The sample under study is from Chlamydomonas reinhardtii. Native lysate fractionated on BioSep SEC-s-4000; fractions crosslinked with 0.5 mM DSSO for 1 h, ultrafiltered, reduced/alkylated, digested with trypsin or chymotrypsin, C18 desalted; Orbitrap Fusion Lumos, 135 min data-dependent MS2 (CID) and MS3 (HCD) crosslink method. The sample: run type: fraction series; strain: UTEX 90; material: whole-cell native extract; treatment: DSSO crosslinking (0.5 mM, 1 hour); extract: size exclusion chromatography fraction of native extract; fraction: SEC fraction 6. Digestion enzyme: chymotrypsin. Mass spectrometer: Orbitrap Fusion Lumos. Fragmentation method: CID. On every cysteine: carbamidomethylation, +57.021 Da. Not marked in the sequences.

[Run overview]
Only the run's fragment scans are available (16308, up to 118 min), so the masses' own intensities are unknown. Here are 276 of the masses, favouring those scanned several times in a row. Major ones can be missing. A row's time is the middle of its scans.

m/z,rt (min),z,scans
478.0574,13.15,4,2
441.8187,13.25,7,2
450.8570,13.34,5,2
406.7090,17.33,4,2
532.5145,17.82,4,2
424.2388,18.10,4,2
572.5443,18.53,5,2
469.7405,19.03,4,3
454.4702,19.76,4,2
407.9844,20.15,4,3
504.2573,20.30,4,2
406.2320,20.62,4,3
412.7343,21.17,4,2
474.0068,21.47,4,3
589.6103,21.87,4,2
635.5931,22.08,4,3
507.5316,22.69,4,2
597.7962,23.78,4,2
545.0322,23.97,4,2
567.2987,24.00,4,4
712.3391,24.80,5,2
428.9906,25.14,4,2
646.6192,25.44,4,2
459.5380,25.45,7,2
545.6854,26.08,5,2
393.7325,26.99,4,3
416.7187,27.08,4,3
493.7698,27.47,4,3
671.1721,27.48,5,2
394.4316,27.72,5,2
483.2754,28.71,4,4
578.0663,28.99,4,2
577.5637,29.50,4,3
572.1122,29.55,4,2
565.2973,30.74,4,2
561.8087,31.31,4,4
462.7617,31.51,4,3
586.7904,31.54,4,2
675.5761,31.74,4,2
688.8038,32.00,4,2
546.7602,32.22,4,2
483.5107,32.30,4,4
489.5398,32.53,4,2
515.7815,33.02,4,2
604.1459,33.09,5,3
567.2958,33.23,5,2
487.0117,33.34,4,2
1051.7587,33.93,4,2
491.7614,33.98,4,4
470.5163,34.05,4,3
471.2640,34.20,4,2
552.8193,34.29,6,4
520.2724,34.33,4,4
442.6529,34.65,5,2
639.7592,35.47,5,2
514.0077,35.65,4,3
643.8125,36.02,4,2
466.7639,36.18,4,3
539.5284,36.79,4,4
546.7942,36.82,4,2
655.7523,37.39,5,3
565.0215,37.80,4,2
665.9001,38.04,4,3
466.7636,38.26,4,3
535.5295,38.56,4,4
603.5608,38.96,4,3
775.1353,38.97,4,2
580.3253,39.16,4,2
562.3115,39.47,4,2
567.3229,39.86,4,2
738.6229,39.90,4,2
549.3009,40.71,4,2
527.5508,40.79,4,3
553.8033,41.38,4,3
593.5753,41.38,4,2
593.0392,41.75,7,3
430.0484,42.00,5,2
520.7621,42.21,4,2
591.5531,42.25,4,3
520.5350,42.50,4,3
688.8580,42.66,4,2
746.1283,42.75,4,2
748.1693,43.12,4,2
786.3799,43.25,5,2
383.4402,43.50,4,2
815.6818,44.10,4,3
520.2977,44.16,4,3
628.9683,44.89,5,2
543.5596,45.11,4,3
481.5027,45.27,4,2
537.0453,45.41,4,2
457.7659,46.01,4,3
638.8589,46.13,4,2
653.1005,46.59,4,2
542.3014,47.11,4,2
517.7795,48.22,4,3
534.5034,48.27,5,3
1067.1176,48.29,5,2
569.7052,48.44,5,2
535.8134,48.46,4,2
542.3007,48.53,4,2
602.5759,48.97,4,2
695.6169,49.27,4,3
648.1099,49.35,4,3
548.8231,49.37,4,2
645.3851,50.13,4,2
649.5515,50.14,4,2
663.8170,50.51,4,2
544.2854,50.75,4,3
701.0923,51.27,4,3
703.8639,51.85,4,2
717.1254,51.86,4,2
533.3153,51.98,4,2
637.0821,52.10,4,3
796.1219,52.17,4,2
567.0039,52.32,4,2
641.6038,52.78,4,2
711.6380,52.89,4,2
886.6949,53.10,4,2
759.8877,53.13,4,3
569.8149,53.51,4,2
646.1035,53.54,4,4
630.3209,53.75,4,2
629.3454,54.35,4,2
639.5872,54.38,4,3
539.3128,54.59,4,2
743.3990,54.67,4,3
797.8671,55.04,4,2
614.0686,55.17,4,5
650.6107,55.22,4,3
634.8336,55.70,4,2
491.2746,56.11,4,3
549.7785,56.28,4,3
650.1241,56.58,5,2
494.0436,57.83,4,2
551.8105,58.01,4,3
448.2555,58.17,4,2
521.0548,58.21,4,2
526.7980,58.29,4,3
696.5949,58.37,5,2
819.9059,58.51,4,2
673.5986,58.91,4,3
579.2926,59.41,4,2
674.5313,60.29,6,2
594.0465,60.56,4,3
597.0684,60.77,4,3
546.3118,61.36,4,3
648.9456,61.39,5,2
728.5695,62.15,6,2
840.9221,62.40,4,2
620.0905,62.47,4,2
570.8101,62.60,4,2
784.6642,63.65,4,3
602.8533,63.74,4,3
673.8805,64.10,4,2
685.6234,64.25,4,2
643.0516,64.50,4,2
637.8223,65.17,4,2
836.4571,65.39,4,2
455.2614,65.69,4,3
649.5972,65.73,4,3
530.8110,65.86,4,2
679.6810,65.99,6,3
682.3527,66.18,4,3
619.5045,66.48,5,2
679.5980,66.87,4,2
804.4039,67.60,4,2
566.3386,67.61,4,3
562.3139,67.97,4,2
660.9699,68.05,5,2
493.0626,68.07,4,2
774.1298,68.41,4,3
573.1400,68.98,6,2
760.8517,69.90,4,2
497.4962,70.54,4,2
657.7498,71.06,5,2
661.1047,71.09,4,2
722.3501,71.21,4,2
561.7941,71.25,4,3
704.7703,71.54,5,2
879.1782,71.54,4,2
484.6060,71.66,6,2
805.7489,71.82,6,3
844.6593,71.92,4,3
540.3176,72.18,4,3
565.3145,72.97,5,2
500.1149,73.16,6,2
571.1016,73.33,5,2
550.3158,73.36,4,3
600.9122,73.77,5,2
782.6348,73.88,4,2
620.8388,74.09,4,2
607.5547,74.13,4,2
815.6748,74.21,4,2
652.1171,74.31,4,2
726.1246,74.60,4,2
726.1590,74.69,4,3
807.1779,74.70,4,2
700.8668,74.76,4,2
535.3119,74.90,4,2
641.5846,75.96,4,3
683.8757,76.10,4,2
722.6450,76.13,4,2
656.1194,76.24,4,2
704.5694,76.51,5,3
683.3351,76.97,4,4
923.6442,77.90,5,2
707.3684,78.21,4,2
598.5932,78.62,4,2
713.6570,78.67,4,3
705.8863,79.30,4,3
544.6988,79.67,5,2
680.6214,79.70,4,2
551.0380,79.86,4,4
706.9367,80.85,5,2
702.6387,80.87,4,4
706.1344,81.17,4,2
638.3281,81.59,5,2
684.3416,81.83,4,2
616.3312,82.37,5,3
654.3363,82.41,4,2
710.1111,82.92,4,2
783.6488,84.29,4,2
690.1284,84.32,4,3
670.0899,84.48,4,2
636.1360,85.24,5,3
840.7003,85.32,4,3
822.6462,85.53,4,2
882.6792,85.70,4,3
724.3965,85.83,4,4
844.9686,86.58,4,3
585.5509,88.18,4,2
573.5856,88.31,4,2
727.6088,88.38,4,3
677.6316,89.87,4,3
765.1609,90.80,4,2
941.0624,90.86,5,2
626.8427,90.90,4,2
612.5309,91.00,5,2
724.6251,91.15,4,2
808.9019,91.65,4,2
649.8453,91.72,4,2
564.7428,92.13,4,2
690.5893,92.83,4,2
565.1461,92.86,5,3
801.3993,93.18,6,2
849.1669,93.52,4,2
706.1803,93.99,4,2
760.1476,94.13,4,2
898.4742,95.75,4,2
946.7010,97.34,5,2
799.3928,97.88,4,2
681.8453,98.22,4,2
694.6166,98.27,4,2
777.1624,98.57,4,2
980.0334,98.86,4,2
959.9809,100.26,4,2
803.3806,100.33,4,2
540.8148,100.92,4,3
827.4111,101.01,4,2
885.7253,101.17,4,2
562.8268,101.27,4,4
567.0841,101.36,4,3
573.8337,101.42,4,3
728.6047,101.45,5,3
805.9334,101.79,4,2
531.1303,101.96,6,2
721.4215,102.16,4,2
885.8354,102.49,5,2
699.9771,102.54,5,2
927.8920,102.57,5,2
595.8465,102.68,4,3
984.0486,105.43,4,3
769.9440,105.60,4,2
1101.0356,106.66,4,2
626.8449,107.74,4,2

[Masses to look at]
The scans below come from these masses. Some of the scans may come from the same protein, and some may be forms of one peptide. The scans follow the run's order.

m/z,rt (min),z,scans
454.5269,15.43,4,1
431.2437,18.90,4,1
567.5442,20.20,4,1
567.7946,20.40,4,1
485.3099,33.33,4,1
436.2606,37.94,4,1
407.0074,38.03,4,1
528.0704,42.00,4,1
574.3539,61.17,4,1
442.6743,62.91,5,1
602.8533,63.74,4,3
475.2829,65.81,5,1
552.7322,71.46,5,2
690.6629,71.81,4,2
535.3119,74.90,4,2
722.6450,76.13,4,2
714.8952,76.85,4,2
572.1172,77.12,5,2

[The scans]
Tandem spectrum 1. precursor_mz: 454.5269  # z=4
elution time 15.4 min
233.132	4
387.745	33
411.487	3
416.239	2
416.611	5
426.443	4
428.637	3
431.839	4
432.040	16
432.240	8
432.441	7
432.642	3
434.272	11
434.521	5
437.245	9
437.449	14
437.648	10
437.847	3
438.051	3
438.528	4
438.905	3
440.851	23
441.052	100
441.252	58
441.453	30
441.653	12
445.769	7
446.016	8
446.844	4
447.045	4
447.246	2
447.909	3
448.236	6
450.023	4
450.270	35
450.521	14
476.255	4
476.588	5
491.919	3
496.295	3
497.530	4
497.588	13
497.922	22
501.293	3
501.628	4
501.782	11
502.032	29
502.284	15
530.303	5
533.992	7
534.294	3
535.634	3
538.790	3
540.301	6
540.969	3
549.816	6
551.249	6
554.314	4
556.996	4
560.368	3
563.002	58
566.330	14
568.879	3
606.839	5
Peptide call: KSISKIRPILKEKQM[+15.9949] 0.30
Source protein: Small ribosomal subunit protein uS2c (rps2, A0A218N8X3), if the peptide is right
Annotated peaks: 563.002 = y14+++ | 450.270 = precursor-NH3++++ | 450.521 = precursor-NH3++++ iso1 | 501.782 = y8++ | 533.992 = y13+++ | 551.249 = y4 | 450.023 = precursor-H2O++++ | 438.528 = precursor-CH4SO++++ | 568.879 = b10++ | 560.368 = b10-NH3++ | 496.295 = y12+++

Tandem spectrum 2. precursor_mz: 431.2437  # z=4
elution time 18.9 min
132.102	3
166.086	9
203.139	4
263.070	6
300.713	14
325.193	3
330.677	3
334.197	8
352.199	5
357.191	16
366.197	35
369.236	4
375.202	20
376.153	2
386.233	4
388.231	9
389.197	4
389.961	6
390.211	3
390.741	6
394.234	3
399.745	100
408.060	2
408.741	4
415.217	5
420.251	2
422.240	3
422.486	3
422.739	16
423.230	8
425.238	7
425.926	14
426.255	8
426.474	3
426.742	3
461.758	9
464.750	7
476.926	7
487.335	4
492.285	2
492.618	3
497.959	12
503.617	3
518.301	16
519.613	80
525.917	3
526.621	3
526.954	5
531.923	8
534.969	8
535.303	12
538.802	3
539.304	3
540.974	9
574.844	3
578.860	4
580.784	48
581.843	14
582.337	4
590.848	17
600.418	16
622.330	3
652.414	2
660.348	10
Peptide call: TEKTNLLNTKRKEF 0.90
Source protein: Small ribosomal subunit protein uS2c (rps2, A0A218N8X3)
Annotated peaks: 518.301 = y8++ | 497.959 = y12+++ | 461.758 = y7++ | 166.086 = y1 | 540.974 = y13+++ | 426.742 = precursor-H2O++++ | 574.844 = y9++

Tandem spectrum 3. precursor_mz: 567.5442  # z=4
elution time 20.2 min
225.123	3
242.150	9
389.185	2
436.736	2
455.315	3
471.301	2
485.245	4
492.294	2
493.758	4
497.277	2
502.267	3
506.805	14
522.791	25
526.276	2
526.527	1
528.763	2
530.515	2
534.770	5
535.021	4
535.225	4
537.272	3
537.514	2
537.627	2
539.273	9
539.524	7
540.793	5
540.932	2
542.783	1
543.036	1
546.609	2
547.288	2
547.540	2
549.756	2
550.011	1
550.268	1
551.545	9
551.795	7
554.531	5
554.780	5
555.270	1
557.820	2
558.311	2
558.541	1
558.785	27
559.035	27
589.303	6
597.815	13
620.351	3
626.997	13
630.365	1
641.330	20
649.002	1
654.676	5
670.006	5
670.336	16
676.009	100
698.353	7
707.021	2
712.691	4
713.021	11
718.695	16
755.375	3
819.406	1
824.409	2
Peptide call: IQM[+15.9949]LKQNNSNSTSGKQAVRF 0.99
Source protein: Small ribosomal subunit protein uS2c (rps2, A0A218N8X3)
Annotated peaks: 676.009 = y18+++ | 641.330 = y12++ | 718.695 = y19+++ | 626.997 = y17+++ | 597.815 = y11++ | 242.150 = b2 | 539.273 = y19++++ | 551.545 = precursor-CH4SO++++ | 539.524 = y19++++ iso1 | 551.795 = precursor-CH4SO++++ iso1 | 698.353 = y13++ | 589.303 = y16+++ | 540.793 = y10++ | 485.245 = b4-NH3 | 493.758 = b8++ | 620.351 = y5 | 755.375 = y14++ | 225.123 = b2-NH3 | 537.272 = b9++ | 502.267 = b4 | 389.185 = b3 | 436.736 = b7++ | 497.277 = y9++ | 528.763 = b9-NH3++ | 824.409 = b15++ | 492.294 = y4 | 546.609 = y15+++ | 819.406 = y15++ | 630.365 = b5

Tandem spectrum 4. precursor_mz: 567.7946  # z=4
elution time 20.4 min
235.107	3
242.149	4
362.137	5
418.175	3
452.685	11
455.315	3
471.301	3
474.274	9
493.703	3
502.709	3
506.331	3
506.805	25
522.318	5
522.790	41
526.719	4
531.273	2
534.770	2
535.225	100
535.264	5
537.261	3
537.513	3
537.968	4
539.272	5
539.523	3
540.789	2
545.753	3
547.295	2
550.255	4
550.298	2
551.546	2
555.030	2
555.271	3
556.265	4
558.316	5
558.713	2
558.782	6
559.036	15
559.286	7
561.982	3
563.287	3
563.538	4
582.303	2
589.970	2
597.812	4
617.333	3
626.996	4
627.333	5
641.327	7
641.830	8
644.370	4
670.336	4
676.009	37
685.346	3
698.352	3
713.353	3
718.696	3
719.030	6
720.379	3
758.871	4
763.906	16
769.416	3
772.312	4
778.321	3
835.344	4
Peptide call: IQM[+15.9949]LKQNNSNSTSGKQAVRF at M+1 0.80
Source protein: Small ribosomal subunit protein uS2c (rps2, A0A218N8X3), if the peptide is right
Annotated peaks: 676.009 = y18+++ | 641.830 = y12++ iso1 | 641.327 = y12++ | 719.030 = y19+++ iso1 | 627.333 = y17+++ iso1 | 539.272 = y19++++ | 597.812 = y11++ | 626.996 = y17+++ | 563.538 = precursor-NH3++++ iso1 | 242.149 = b2 | 718.696 = y19+++ | 563.287 = precursor-NH3++++ | 539.523 = y19++++ iso1 | 698.352 = y13++ | 540.789 = y10++ | 551.546 = precursor-CH4SO++++

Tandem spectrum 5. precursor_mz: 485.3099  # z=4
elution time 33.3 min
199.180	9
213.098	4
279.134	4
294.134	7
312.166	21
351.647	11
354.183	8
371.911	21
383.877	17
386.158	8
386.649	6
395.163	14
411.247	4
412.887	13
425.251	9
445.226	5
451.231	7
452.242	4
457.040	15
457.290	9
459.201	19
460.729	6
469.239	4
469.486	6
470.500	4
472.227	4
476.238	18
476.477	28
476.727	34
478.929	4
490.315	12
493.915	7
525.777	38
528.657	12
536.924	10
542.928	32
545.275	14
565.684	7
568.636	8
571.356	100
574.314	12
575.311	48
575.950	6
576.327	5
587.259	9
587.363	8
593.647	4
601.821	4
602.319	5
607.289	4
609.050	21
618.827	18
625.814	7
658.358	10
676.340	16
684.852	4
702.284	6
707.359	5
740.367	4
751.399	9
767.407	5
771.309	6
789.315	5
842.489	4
Peptide call: IIKDILEKRQTIKARL 0.30; alternatively REAKKRVLLSGLITAIGI 0.10
Another sequence also explains some of the peaks.
Source protein: Small ribosomal subunit protein uS2c (rps2, A0A218N8X3), if the peptide is right
Annotated peaks (top candidate): 571.356 = y14+++ | 609.050 = y15+++ | 371.911 = y9+++ | 457.040 = y15++++ | 490.315 = y12+++ | 528.657 = y13+++ | 199.180 = a2 | 457.290 = y15++++ iso1

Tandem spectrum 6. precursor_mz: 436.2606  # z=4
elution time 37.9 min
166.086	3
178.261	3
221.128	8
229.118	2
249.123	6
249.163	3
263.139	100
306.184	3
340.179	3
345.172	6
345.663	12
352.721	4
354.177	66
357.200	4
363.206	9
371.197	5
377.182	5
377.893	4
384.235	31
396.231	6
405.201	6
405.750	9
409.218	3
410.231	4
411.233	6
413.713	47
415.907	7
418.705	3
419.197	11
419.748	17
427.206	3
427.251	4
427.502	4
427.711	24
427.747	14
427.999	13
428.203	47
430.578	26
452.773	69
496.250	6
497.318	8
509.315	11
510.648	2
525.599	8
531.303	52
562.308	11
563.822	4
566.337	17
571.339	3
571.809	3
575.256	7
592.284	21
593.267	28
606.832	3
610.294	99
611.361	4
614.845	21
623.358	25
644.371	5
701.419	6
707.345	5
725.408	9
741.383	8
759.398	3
Peptide call: RNLLNNLICSRKKL 0.90
Source protein: Small ribosomal subunit protein uS2c (rps2, A0A218N8X3)
Annotated peaks: 452.773 = y7++ | 384.235 = b3 | 623.358 = y10++ | 614.845 = y10-NH3++ | 419.748 = b7++ | 566.337 = y9++ | 509.315 = y8++ | 725.408 = b6 | 363.206 = b6++ | 497.318 = b4 | 415.907 = y10+++ | 396.231 = y6++ | 411.233 = b7-NH3++ | 377.893 = y9+++ | 611.361 = b5 | 306.184 = b5++ | 249.163 = b4++

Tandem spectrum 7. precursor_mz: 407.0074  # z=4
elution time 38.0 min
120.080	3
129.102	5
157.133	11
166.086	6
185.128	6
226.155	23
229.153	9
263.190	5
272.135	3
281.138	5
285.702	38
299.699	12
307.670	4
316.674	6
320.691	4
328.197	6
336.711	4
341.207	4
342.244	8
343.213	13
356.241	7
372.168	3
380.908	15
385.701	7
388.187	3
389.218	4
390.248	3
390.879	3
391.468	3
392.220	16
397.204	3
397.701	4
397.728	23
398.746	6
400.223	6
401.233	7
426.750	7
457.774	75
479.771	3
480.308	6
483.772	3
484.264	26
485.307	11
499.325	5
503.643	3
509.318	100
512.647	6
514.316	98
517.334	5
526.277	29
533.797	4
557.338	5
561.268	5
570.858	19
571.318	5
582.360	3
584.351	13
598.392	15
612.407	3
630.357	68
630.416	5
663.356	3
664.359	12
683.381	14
Peptide call: VSKGILLLEKRQQL 0.99
Source protein: Small ribosomal subunit protein uS2c (rps2, A0A218N8X3)
Annotated peaks: 509.318 = y13+++ | 514.316 = y8++ | 457.774 = y7++ | 570.858 = y9++ | 380.908 = y9+++ | 598.392 = b6 | 343.213 = y8+++ | 299.699 = b6++ | 485.307 = b5 | 401.233 = y6++ | 356.241 = b7++ | 328.197 = y5-NH3++ | 480.308 = y12+++ | 336.711 = y5++

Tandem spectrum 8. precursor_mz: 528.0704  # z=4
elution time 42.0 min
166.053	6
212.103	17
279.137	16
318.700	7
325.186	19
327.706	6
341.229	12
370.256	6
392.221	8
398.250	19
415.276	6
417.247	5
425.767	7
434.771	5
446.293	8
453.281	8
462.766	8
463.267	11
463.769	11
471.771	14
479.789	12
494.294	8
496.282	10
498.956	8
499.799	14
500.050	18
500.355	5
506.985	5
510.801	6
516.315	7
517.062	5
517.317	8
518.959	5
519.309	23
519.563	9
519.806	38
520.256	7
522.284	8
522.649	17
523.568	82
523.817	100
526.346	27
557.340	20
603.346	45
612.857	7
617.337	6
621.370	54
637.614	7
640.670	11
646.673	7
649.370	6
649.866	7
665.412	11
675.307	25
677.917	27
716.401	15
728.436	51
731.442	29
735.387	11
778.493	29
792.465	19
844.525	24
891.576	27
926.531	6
Peptide call: RQIKQTLQTERNIIRVL 0.90
Source protein: Small ribosomal subunit protein uS2c (rps2, A0A218N8X3)
Annotated peaks: 523.817 = precursor-NH3++++ | 523.568 = precursor-H2O++++ | 621.370 = y10++ | 728.436 = y12++ | 677.917 = y11++ | 526.346 = b4 | 557.340 = y9++ | 398.250 = b3 | 792.465 = y13++ | 318.700 = b5-H2O++ | 425.767 = b7-H2O++ | 612.857 = y10-NH3++ | 370.256 = a3 | 327.706 = b5++ | 500.355 = y4 | 434.771 = b7++

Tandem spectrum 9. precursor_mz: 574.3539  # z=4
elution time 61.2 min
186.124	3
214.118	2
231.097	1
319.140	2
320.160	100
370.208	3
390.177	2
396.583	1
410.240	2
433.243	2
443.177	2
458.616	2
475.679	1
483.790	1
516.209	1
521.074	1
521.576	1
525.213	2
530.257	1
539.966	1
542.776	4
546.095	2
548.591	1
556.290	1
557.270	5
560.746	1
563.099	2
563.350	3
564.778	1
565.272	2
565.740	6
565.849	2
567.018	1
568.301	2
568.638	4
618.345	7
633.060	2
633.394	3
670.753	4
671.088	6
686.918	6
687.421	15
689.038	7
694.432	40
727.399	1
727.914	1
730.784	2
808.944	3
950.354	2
Peptide call: NVAIAKIIKLNPLSTPQKKAF 0.60
Source protein: Small ribosomal subunit protein uS2c (rps2, A0A218N8X3), if the peptide is right
Annotated peaks: 694.432 = y19+++ | 671.088 = y18+++ iso1 | 670.753 = y18+++ | 186.124 = a2 | 633.394 = y17+++ iso1 | 633.060 = y17+++ | 410.240 = y7++ | 214.118 = b2 | 521.074 = y19++++

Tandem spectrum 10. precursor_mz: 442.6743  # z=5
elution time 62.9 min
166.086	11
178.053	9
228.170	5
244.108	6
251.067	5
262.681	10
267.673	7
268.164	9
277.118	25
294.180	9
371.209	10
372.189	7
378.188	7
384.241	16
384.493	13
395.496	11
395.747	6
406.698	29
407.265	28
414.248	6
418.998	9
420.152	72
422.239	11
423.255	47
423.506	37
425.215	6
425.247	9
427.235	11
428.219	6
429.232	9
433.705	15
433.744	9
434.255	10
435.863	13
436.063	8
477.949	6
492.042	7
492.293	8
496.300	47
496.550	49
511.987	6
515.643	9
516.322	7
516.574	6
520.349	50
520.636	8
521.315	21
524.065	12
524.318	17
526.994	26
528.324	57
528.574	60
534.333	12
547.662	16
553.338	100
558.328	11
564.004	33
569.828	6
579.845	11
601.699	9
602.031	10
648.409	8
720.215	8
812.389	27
Peptide call: VKPNLGAKLGDKVQIQIIKF 0.90
Source protein: Small ribosomal subunit protein uS2c (rps2, A0A218N8X3)
Annotated peaks: 553.338 = y15+++ | 520.349 = y4 | 564.004 = b16+++ | 407.265 = y3 | 521.315 = b15+++ | 534.333 = y14+++ | 166.086 = y1 | 422.239 = b4-NH3 | 602.031 = b17+++ iso1 | 268.164 = b5-NH3++ | 294.180 = y2 | 601.699 = b17+++ | 648.409 = y5 | 267.673 = b5-H2O++ | 395.747 = b8-H2O++ | 228.170 = b2

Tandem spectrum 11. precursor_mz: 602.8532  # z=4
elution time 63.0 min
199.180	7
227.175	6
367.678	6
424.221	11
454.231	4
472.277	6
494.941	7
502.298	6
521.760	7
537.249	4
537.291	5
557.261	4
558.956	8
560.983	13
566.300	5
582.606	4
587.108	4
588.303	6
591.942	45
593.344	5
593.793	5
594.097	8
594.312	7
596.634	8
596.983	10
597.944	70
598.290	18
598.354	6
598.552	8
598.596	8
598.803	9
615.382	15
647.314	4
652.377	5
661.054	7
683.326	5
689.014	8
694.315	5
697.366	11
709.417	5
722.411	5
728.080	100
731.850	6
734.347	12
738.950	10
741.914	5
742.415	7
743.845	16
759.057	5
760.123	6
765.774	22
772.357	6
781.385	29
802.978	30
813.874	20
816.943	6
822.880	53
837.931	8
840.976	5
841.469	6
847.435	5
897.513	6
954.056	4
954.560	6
Peptide call: ILSNPPKEILNKM[+15.9949]VSIIKGQGL 0.90
Source protein: Small ribosomal subunit protein uS2c (rps2, A0A218N8X3)
Annotated peaks: 728.080 = y20+++ | 765.774 = y21+++ | 615.382 = y6 | 560.983 = b15+++ | 598.596 = precursor-NH3++++ | 199.180 = a2 | 661.054 = y18+++ | 502.298 = y5 | 897.513 = b16++ | 954.560 = b17++ iso1 | 227.175 = b2 | 598.354 = precursor-H2O++++ | 652.377 = y12++ | 840.976 = b15++ | 954.056 = b17++

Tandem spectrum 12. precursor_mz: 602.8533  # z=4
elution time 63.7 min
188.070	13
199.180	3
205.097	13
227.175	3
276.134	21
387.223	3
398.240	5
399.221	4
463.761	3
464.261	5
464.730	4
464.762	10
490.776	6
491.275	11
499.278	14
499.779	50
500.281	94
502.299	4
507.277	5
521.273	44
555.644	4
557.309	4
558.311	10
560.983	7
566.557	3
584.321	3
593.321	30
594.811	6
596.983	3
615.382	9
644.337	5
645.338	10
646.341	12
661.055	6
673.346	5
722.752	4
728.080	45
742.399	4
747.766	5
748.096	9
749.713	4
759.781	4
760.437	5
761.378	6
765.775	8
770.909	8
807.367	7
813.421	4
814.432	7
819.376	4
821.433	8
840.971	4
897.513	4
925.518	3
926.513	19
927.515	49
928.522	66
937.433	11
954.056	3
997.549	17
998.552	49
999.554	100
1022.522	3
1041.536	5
The same precursor as scan 11. The peaks in common include that scan's b15+++, b16++, b17++, y5, y6, y18+++, y20+++ and y21+++.
Peptide call: ILSNPPKEILNKM[+15.9949]VSIIKGQGL 0.90
Source protein: Small ribosomal subunit protein uS2c (rps2, A0A218N8X3)
Annotated peaks: 728.080 = y20+++ | 615.382 = y6 | 765.775 = y21+++ | 560.983 = b15+++ | 661.055 = y18+++ | 897.513 = b16++ | 840.971 = b15++ | 502.299 = y5 | 199.180 = a2 | 954.056 = b17++ | 227.175 = b2

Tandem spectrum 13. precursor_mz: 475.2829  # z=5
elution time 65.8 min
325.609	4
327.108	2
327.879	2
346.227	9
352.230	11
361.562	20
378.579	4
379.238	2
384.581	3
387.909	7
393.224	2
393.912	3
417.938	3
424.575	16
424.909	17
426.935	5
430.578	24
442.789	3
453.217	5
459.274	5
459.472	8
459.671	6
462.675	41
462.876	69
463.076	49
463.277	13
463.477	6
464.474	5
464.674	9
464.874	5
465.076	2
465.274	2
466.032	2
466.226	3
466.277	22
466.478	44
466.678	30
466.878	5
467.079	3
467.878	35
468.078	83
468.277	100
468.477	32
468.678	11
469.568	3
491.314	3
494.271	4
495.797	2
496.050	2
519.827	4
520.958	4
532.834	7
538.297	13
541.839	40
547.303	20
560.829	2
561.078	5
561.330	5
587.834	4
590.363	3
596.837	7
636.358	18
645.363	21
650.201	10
Peptide call: LPKLRYLPTPVTKIEQTARF at M+1 0.70
Source protein: Small ribosomal subunit protein uS2c (rps2, A0A218N8X3), if the peptide is right
Annotated peaks: 541.839 = b9++ | 430.578 = y11+++ | 645.363 = y11++ | 547.303 = y9++ | 361.562 = b9+++ | 636.358 = y11-H2O++ | 538.297 = y9-H2O++ | 596.837 = y10++ | 532.834 = b9-H2O++ | 426.935 = b11+++ | 587.834 = y10-H2O++ | 494.271 = y4 | 393.912 = b10+++ | 442.789 = b7++ | 491.314 = b8++ | 590.363 = b10++ | 393.224 = y3 | 327.879 = b8+++

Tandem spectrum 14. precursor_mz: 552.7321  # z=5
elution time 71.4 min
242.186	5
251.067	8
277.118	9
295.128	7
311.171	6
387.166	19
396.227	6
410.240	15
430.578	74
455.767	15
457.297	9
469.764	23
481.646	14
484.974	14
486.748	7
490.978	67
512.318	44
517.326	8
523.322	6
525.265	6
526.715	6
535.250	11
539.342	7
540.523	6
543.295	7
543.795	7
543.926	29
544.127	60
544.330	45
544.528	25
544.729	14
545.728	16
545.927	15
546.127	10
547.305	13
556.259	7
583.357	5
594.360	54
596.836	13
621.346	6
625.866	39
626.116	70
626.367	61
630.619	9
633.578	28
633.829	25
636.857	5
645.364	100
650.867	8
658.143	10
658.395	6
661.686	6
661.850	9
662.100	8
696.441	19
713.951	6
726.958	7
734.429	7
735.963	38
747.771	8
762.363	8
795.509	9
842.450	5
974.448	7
Peptide call: IKFLPKLRYLPTPVTKIEQTARF 0.60
Source protein: Small ribosomal subunit protein uS2c (rps2, A0A218N8X3), if the peptide is right
Annotated peaks: 645.364 = y11++ | 430.578 = y11+++ | 490.978 = b12+++ | 735.963 = b12++ | 547.305 = y9++ | 596.836 = y10++ | 457.297 = b11+++ | 726.958 = b12-H2O++ | 242.186 = b2

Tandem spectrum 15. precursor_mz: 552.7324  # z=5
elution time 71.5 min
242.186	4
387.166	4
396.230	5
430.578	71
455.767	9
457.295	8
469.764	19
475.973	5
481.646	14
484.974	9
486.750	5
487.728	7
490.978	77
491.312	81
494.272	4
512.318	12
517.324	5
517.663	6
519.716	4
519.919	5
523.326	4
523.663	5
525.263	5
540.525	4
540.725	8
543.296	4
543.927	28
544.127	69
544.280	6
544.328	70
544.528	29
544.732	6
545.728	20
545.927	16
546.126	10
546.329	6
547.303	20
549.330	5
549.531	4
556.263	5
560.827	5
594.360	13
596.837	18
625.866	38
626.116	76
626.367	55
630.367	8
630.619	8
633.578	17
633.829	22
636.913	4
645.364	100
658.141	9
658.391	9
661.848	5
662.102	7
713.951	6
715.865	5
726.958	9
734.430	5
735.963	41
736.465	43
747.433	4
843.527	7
Peptide call: IKFLPKLRYLPTPVTKIEQTARF 0.90
Source protein: Small ribosomal subunit protein uS2c (rps2, A0A218N8X3)
Annotated peaks: 645.364 = y11++ | 491.312 = b12+++ iso1 | 490.978 = b12+++ | 430.578 = y11+++ | 736.465 = b12++ iso1 | 735.963 = b12++ | 547.303 = y9++ | 596.837 = y10++ | 726.958 = b12-H2O++ | 457.295 = b11+++ | 549.330 = precursor-NH3^5 | 523.663 = b13+++ iso1 | 636.913 = b10++ | 494.272 = y4 | 549.531 = precursor-NH3^5 iso1 | 242.186 = b2 | 523.326 = b13+++

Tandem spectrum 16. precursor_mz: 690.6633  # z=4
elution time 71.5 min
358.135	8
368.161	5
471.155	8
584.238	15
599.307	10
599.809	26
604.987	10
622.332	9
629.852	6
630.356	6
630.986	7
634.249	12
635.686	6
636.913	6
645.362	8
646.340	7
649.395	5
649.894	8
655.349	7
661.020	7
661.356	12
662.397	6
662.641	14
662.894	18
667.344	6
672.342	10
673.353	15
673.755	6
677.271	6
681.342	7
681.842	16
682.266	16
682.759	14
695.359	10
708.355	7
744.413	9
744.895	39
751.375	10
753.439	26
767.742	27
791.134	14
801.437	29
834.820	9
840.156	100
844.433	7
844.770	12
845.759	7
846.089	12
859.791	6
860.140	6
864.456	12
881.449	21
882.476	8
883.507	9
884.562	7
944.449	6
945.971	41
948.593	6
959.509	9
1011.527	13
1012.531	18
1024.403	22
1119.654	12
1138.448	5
Peptide call: IKFLPKLRYLPTPVTKIEQTARF 0.90
Source protein: Small ribosomal subunit protein uS2c (rps2, A0A218N8X3)
Annotated peaks: 840.156 = y21+++ | 753.439 = y19+++ | 791.134 = y20+++ | 864.456 = y7 | 751.375 = y6 | 622.332 = y5 | 744.413 = y13++ | 645.362 = y11++ | 948.593 = b16++ | 636.913 = b10++ | 662.397 = y22++++

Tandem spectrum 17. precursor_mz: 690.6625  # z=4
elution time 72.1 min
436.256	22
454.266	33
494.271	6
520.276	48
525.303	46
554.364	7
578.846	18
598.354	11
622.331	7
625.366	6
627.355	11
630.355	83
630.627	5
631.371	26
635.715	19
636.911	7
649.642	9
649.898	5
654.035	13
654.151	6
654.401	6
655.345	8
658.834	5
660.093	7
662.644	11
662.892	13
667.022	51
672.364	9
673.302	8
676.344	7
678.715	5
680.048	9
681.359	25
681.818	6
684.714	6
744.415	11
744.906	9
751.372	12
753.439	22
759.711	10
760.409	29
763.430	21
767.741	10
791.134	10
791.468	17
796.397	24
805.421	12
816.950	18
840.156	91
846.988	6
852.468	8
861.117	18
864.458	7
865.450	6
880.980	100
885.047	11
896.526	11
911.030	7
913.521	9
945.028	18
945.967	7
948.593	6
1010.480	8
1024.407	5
Same precursor as scan 16. Shared peaks include scan 16's b16++, y5, y6, y7, y13++, y19+++, y20+++ and y21+++.
Peptide call: IKFLPKLRYLPTPVTKIEQTARF 0.90
Source protein: Small ribosomal subunit protein uS2c (rps2, A0A218N8X3)
Annotated peaks: 840.156 = y21+++ | 753.439 = y19+++ | 791.468 = y20+++ iso1 | 751.372 = y6 | 744.415 = y13++ | 791.134 = y20+++ | 636.911 = b10++ | 622.331 = y5 | 864.458 = y7 | 494.271 = y4 | 948.593 = b16++

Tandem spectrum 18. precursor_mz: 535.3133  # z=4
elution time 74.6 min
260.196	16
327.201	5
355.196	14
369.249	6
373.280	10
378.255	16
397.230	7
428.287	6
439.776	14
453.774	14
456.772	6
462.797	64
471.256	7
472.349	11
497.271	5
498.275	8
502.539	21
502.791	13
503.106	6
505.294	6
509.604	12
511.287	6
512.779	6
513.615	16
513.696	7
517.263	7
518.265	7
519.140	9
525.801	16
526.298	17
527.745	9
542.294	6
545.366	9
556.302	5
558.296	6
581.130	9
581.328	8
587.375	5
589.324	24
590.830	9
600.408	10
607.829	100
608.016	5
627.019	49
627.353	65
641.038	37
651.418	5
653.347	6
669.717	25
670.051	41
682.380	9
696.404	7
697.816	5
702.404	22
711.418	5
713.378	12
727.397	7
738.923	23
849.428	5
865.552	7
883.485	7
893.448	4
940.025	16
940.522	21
Peptide call: NLKEHPEIPGVPNLQVIKL 0.90
Source protein: Plectin/eS10 N-terminal domain-containing protein (CHLRE_09g411100v5, A8J4Q3)
Annotated peaks: 607.829 = b11++ | 627.353 = b17+++ iso1 | 462.797 = y8++ | 627.019 = b17+++ | 670.051 = b18+++ iso1 | 669.717 = b18+++ | 589.324 = b16+++ | 940.522 = b17++ iso1 | 940.025 = b17++ | 513.615 = b14+++ | 260.196 = y2 | 713.378 = b13++ | 472.349 = y4 | 600.408 = y5 | 373.280 = y3 | 883.485 = b16++ | 558.296 = b10++ | 556.302 = b15+++

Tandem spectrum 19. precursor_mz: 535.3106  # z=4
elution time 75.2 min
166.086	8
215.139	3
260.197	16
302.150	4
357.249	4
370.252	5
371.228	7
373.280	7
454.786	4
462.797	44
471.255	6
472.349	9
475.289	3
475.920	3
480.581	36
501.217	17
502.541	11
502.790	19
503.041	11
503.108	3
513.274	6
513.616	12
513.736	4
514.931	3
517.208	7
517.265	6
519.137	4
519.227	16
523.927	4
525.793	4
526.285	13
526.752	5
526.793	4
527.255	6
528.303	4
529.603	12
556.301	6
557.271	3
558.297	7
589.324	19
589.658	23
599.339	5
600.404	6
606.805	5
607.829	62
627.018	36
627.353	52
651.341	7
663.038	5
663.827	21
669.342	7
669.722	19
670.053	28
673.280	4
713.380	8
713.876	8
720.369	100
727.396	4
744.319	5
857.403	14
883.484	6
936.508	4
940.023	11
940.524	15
Same precursor as scan 18. Shared peaks include that scan's b17++, b17+++, b18+++, y2, y3, y4, y5 and y8++.
Peptide call: NLKEHPEIPGVPNLQVIKL 0.90
Source protein: Plectin/eS10 N-terminal domain-containing protein (CHLRE_09g411100v5, A8J4Q3)
Annotated peaks: 607.829 = b11++ | 627.353 = b17+++ iso1 | 462.797 = y8++ | 627.018 = b17+++ | 670.053 = b18+++ iso1 | 589.658 = b16+++ iso1 | 669.722 = b18+++ | 589.324 = b16+++ | 260.197 = y2 | 940.524 = b17++ iso1 | 513.616 = b14+++ | 940.023 = b17++ | 472.349 = y4 | 713.876 = b13++ iso1 | 713.380 = b13++ | 371.228 = int. LKE | 373.280 = y3 | 558.297 = b10++ | 883.484 = b16++ | 556.301 = b15+++ | 600.404 = y5 | 357.249 = y6++ | 475.920 = b13+++

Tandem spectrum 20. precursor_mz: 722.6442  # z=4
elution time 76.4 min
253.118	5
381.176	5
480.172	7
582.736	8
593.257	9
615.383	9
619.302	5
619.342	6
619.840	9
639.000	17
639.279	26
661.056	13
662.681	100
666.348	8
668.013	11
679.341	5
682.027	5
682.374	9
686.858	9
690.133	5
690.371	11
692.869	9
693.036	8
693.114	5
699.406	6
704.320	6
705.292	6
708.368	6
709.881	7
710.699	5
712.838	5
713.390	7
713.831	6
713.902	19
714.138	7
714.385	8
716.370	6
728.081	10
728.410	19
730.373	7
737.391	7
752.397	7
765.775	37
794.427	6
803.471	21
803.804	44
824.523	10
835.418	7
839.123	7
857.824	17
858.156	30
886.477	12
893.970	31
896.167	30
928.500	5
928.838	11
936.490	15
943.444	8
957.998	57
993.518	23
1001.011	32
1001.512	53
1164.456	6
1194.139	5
Compared with scan 12, the neutral mass is about 479.16 Da heavier. Recurring here: that scan's y6, y18+++, y20+++ and y21+++.
Peptide call: NSDYILSNPPKEILNKM[+15.9949]VSIIKGQGL 0.90
Source protein: Small ribosomal subunit protein uS2c (rps2, A0A218N8X3)
Annotated peaks: 803.804 = y22+++ iso1 | 765.775 = y21+++ | 858.156 = y23+++ iso1 | 896.167 = y24+++ | 803.471 = y22+++ | 728.410 = y20+++ iso1 | 857.824 = y23+++ | 661.056 = y18+++ | 728.081 = y20+++ | 615.383 = y6 | 593.257 = b5 | 480.172 = b4

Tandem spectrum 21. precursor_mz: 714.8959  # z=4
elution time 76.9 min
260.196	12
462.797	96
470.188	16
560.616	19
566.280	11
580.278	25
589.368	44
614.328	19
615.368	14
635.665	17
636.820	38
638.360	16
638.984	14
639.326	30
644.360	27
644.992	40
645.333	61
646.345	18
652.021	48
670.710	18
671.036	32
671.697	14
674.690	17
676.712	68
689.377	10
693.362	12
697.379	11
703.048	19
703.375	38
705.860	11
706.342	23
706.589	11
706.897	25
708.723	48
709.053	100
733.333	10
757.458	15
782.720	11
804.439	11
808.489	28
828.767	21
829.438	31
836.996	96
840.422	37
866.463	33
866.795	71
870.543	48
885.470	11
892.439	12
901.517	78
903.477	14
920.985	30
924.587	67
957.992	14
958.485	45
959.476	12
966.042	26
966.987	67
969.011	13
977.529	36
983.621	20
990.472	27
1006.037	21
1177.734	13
Compared with scan 18, the neutral mass is about 718.33 Da heavier. Recurring here: that scan's y2 and y8++. Shifted by that mass, divided by the ion's charge: that scan's b11++ to 966.987 (b17++ here), b16+++ to 828.767 (b22+++ here), b17+++ to 866.463 (b23+++ here).
Peptide call: QAEKDFNLKEHPEIPGVPNLQVIKL 0.60
Source protein: Plectin/eS10 N-terminal domain-containing protein (CHLRE_09g411100v5, A8J4Q3), if the peptide is right
Annotated peaks: 462.797 = y8++ | 866.795 = b23+++ iso1 | 966.987 = b17++ | 924.587 = y8 | 958.485 = b17-NH3++ | 589.368 = y11++ | 644.992 = b17+++ | 840.422 = b14++ | 866.463 = b23+++ | 828.767 = b22+++ | 560.616 = b14+++ | 957.992 = b17-H2O++ | 1177.734 = y11 | 260.196 = y2

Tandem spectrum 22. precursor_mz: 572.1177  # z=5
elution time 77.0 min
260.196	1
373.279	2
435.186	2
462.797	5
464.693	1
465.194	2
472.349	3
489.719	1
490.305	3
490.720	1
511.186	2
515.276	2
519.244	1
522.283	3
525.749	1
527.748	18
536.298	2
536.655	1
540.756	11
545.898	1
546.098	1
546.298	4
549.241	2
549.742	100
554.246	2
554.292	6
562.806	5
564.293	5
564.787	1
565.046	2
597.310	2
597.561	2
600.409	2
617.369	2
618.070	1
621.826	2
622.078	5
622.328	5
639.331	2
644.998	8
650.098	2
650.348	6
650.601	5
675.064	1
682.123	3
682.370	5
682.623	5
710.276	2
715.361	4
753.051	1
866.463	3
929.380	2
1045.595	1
Relative to scan 18, the neutral mass is about 718.33 Da heavier. Shared peaks include that scan's y2, y3, y4, y5 and y8++. Moved by the same mass, divided by the ion's charge: that scan's b14+++ to 753.051 (b20+++ here), b17+++ to 866.463 (b23+++ here).
Peptide call: QAEKDFNLKEHPEIPGVPNLQVIKL 0.90
Source protein: Plectin/eS10 N-terminal domain-containing protein (CHLRE_09g411100v5, A8J4Q3)
Annotated peaks: 644.998 = b17+++ | 462.797 = y8++ | 715.361 = b19+++ | 472.349 = y4 | 866.463 = b23+++ | 600.409 = y5 | 373.279 = y3 | 260.196 = y2 | 753.051 = b20+++

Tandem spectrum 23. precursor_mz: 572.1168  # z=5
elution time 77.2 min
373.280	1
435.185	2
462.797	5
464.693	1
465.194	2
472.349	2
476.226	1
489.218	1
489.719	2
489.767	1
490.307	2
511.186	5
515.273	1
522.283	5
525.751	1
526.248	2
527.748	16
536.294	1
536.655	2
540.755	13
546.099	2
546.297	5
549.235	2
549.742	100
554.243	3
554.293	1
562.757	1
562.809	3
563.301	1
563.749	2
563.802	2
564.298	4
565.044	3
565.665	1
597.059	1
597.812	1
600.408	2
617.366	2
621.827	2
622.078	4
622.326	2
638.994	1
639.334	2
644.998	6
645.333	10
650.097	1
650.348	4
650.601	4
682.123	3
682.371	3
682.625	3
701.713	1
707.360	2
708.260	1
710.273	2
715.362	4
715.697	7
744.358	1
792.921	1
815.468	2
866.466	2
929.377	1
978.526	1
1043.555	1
Same precursor as scan 22 and at about the same time. Recurring here: scan 22's b17+++, b19+++, b23+++, y3, y4, y5 and y8++.
Peptide call: QAEKDFNLKEHPEIPGVPNLQVIKL 0.90
Source protein: Plectin/eS10 N-terminal domain-containing protein (CHLRE_09g411100v5, A8J4Q3)
Annotated peaks: 645.333 = b17+++ iso1 | 715.697 = b19+++ iso1 | 644.998 = b17+++ | 462.797 = y8++ | 715.362 = b19+++ | 600.408 = y5 | 472.349 = y4 | 866.466 = b23+++ | 373.280 = y3

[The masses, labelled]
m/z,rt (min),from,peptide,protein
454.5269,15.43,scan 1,KSISKIRPILKEKQM[+15.9949] (only a guess),"rps2, if the peptide is right"
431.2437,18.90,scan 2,TEKTNLLNTKRKEF,rps2
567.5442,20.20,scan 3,IQM[+15.9949]LKQNNSNSTSGKQAVRF,rps2
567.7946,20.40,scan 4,IQM[+15.9949]LKQNNSNSTSGKQAVRF at M+1 (uncertain),"rps2, if the peptide is right"
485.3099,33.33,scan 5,IIKDILEKRQTIKARL (only a guess),"rps2, if the peptide is right"
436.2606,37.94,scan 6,RNLLNNLICSRKKL,rps2
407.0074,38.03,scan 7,VSKGILLLEKRQQL,rps2
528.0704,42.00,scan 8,RQIKQTLQTERNIIRVL,rps2
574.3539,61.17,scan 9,NVAIAKIIKLNPLSTPQKKAF (uncertain),"rps2, if the peptide is right"
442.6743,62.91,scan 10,VKPNLGAKLGDKVQIQIIKF,rps2
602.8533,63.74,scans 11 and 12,ILSNPPKEILNKM[+15.9949]VSIIKGQGL,rps2
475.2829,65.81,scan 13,LPKLRYLPTPVTKIEQTARF at M+1 (uncertain),"rps2, if the peptide is right"
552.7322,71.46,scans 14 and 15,IKFLPKLRYLPTPVTKIEQTARF,rps2
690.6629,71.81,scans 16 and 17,IKFLPKLRYLPTPVTKIEQTARF,rps2
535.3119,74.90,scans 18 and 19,NLKEHPEIPGVPNLQVIKL,Plectin/eS10 N-terminal domain-containing protein (A8J4Q3)
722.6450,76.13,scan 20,NSDYILSNPPKEILNKM[+15.9949]VSIIKGQGL,rps2
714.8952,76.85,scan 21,QAEKDFNLKEHPEIPGVPNLQVIKL (uncertain),"Plectin/eS10 N-terminal domain-containing protein (A8J4Q3), if the peptide is right"
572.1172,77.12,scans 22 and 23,QAEKDFNLKEHPEIPGVPNLQVIKL,Plectin/eS10 N-terminal domain-containing protein (A8J4Q3)

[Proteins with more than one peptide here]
- Scans 2, 3, 6, 7, 8, 10, 11, 12, 15, 16, 17 and 20: 9 peptides of Small ribosomal subunit protein uS2c (rps2, A0A218N8X3). These scans cover residues 260-279, 485-504, 507-534, 560-573, 612-637, 718-734 and 748-770 of its 910 residues. Scans 1, 4, 5, 9, 13 and 14 may belong here too.
- Scans 18, 19, 22 and 23: 2 peptides of Plectin/eS10 N-terminal domain-containing protein (CHLRE_09g411100v5, A8J4Q3). These scans cover residues 22-46 of its 173 residues. Scan 21 may belong here too.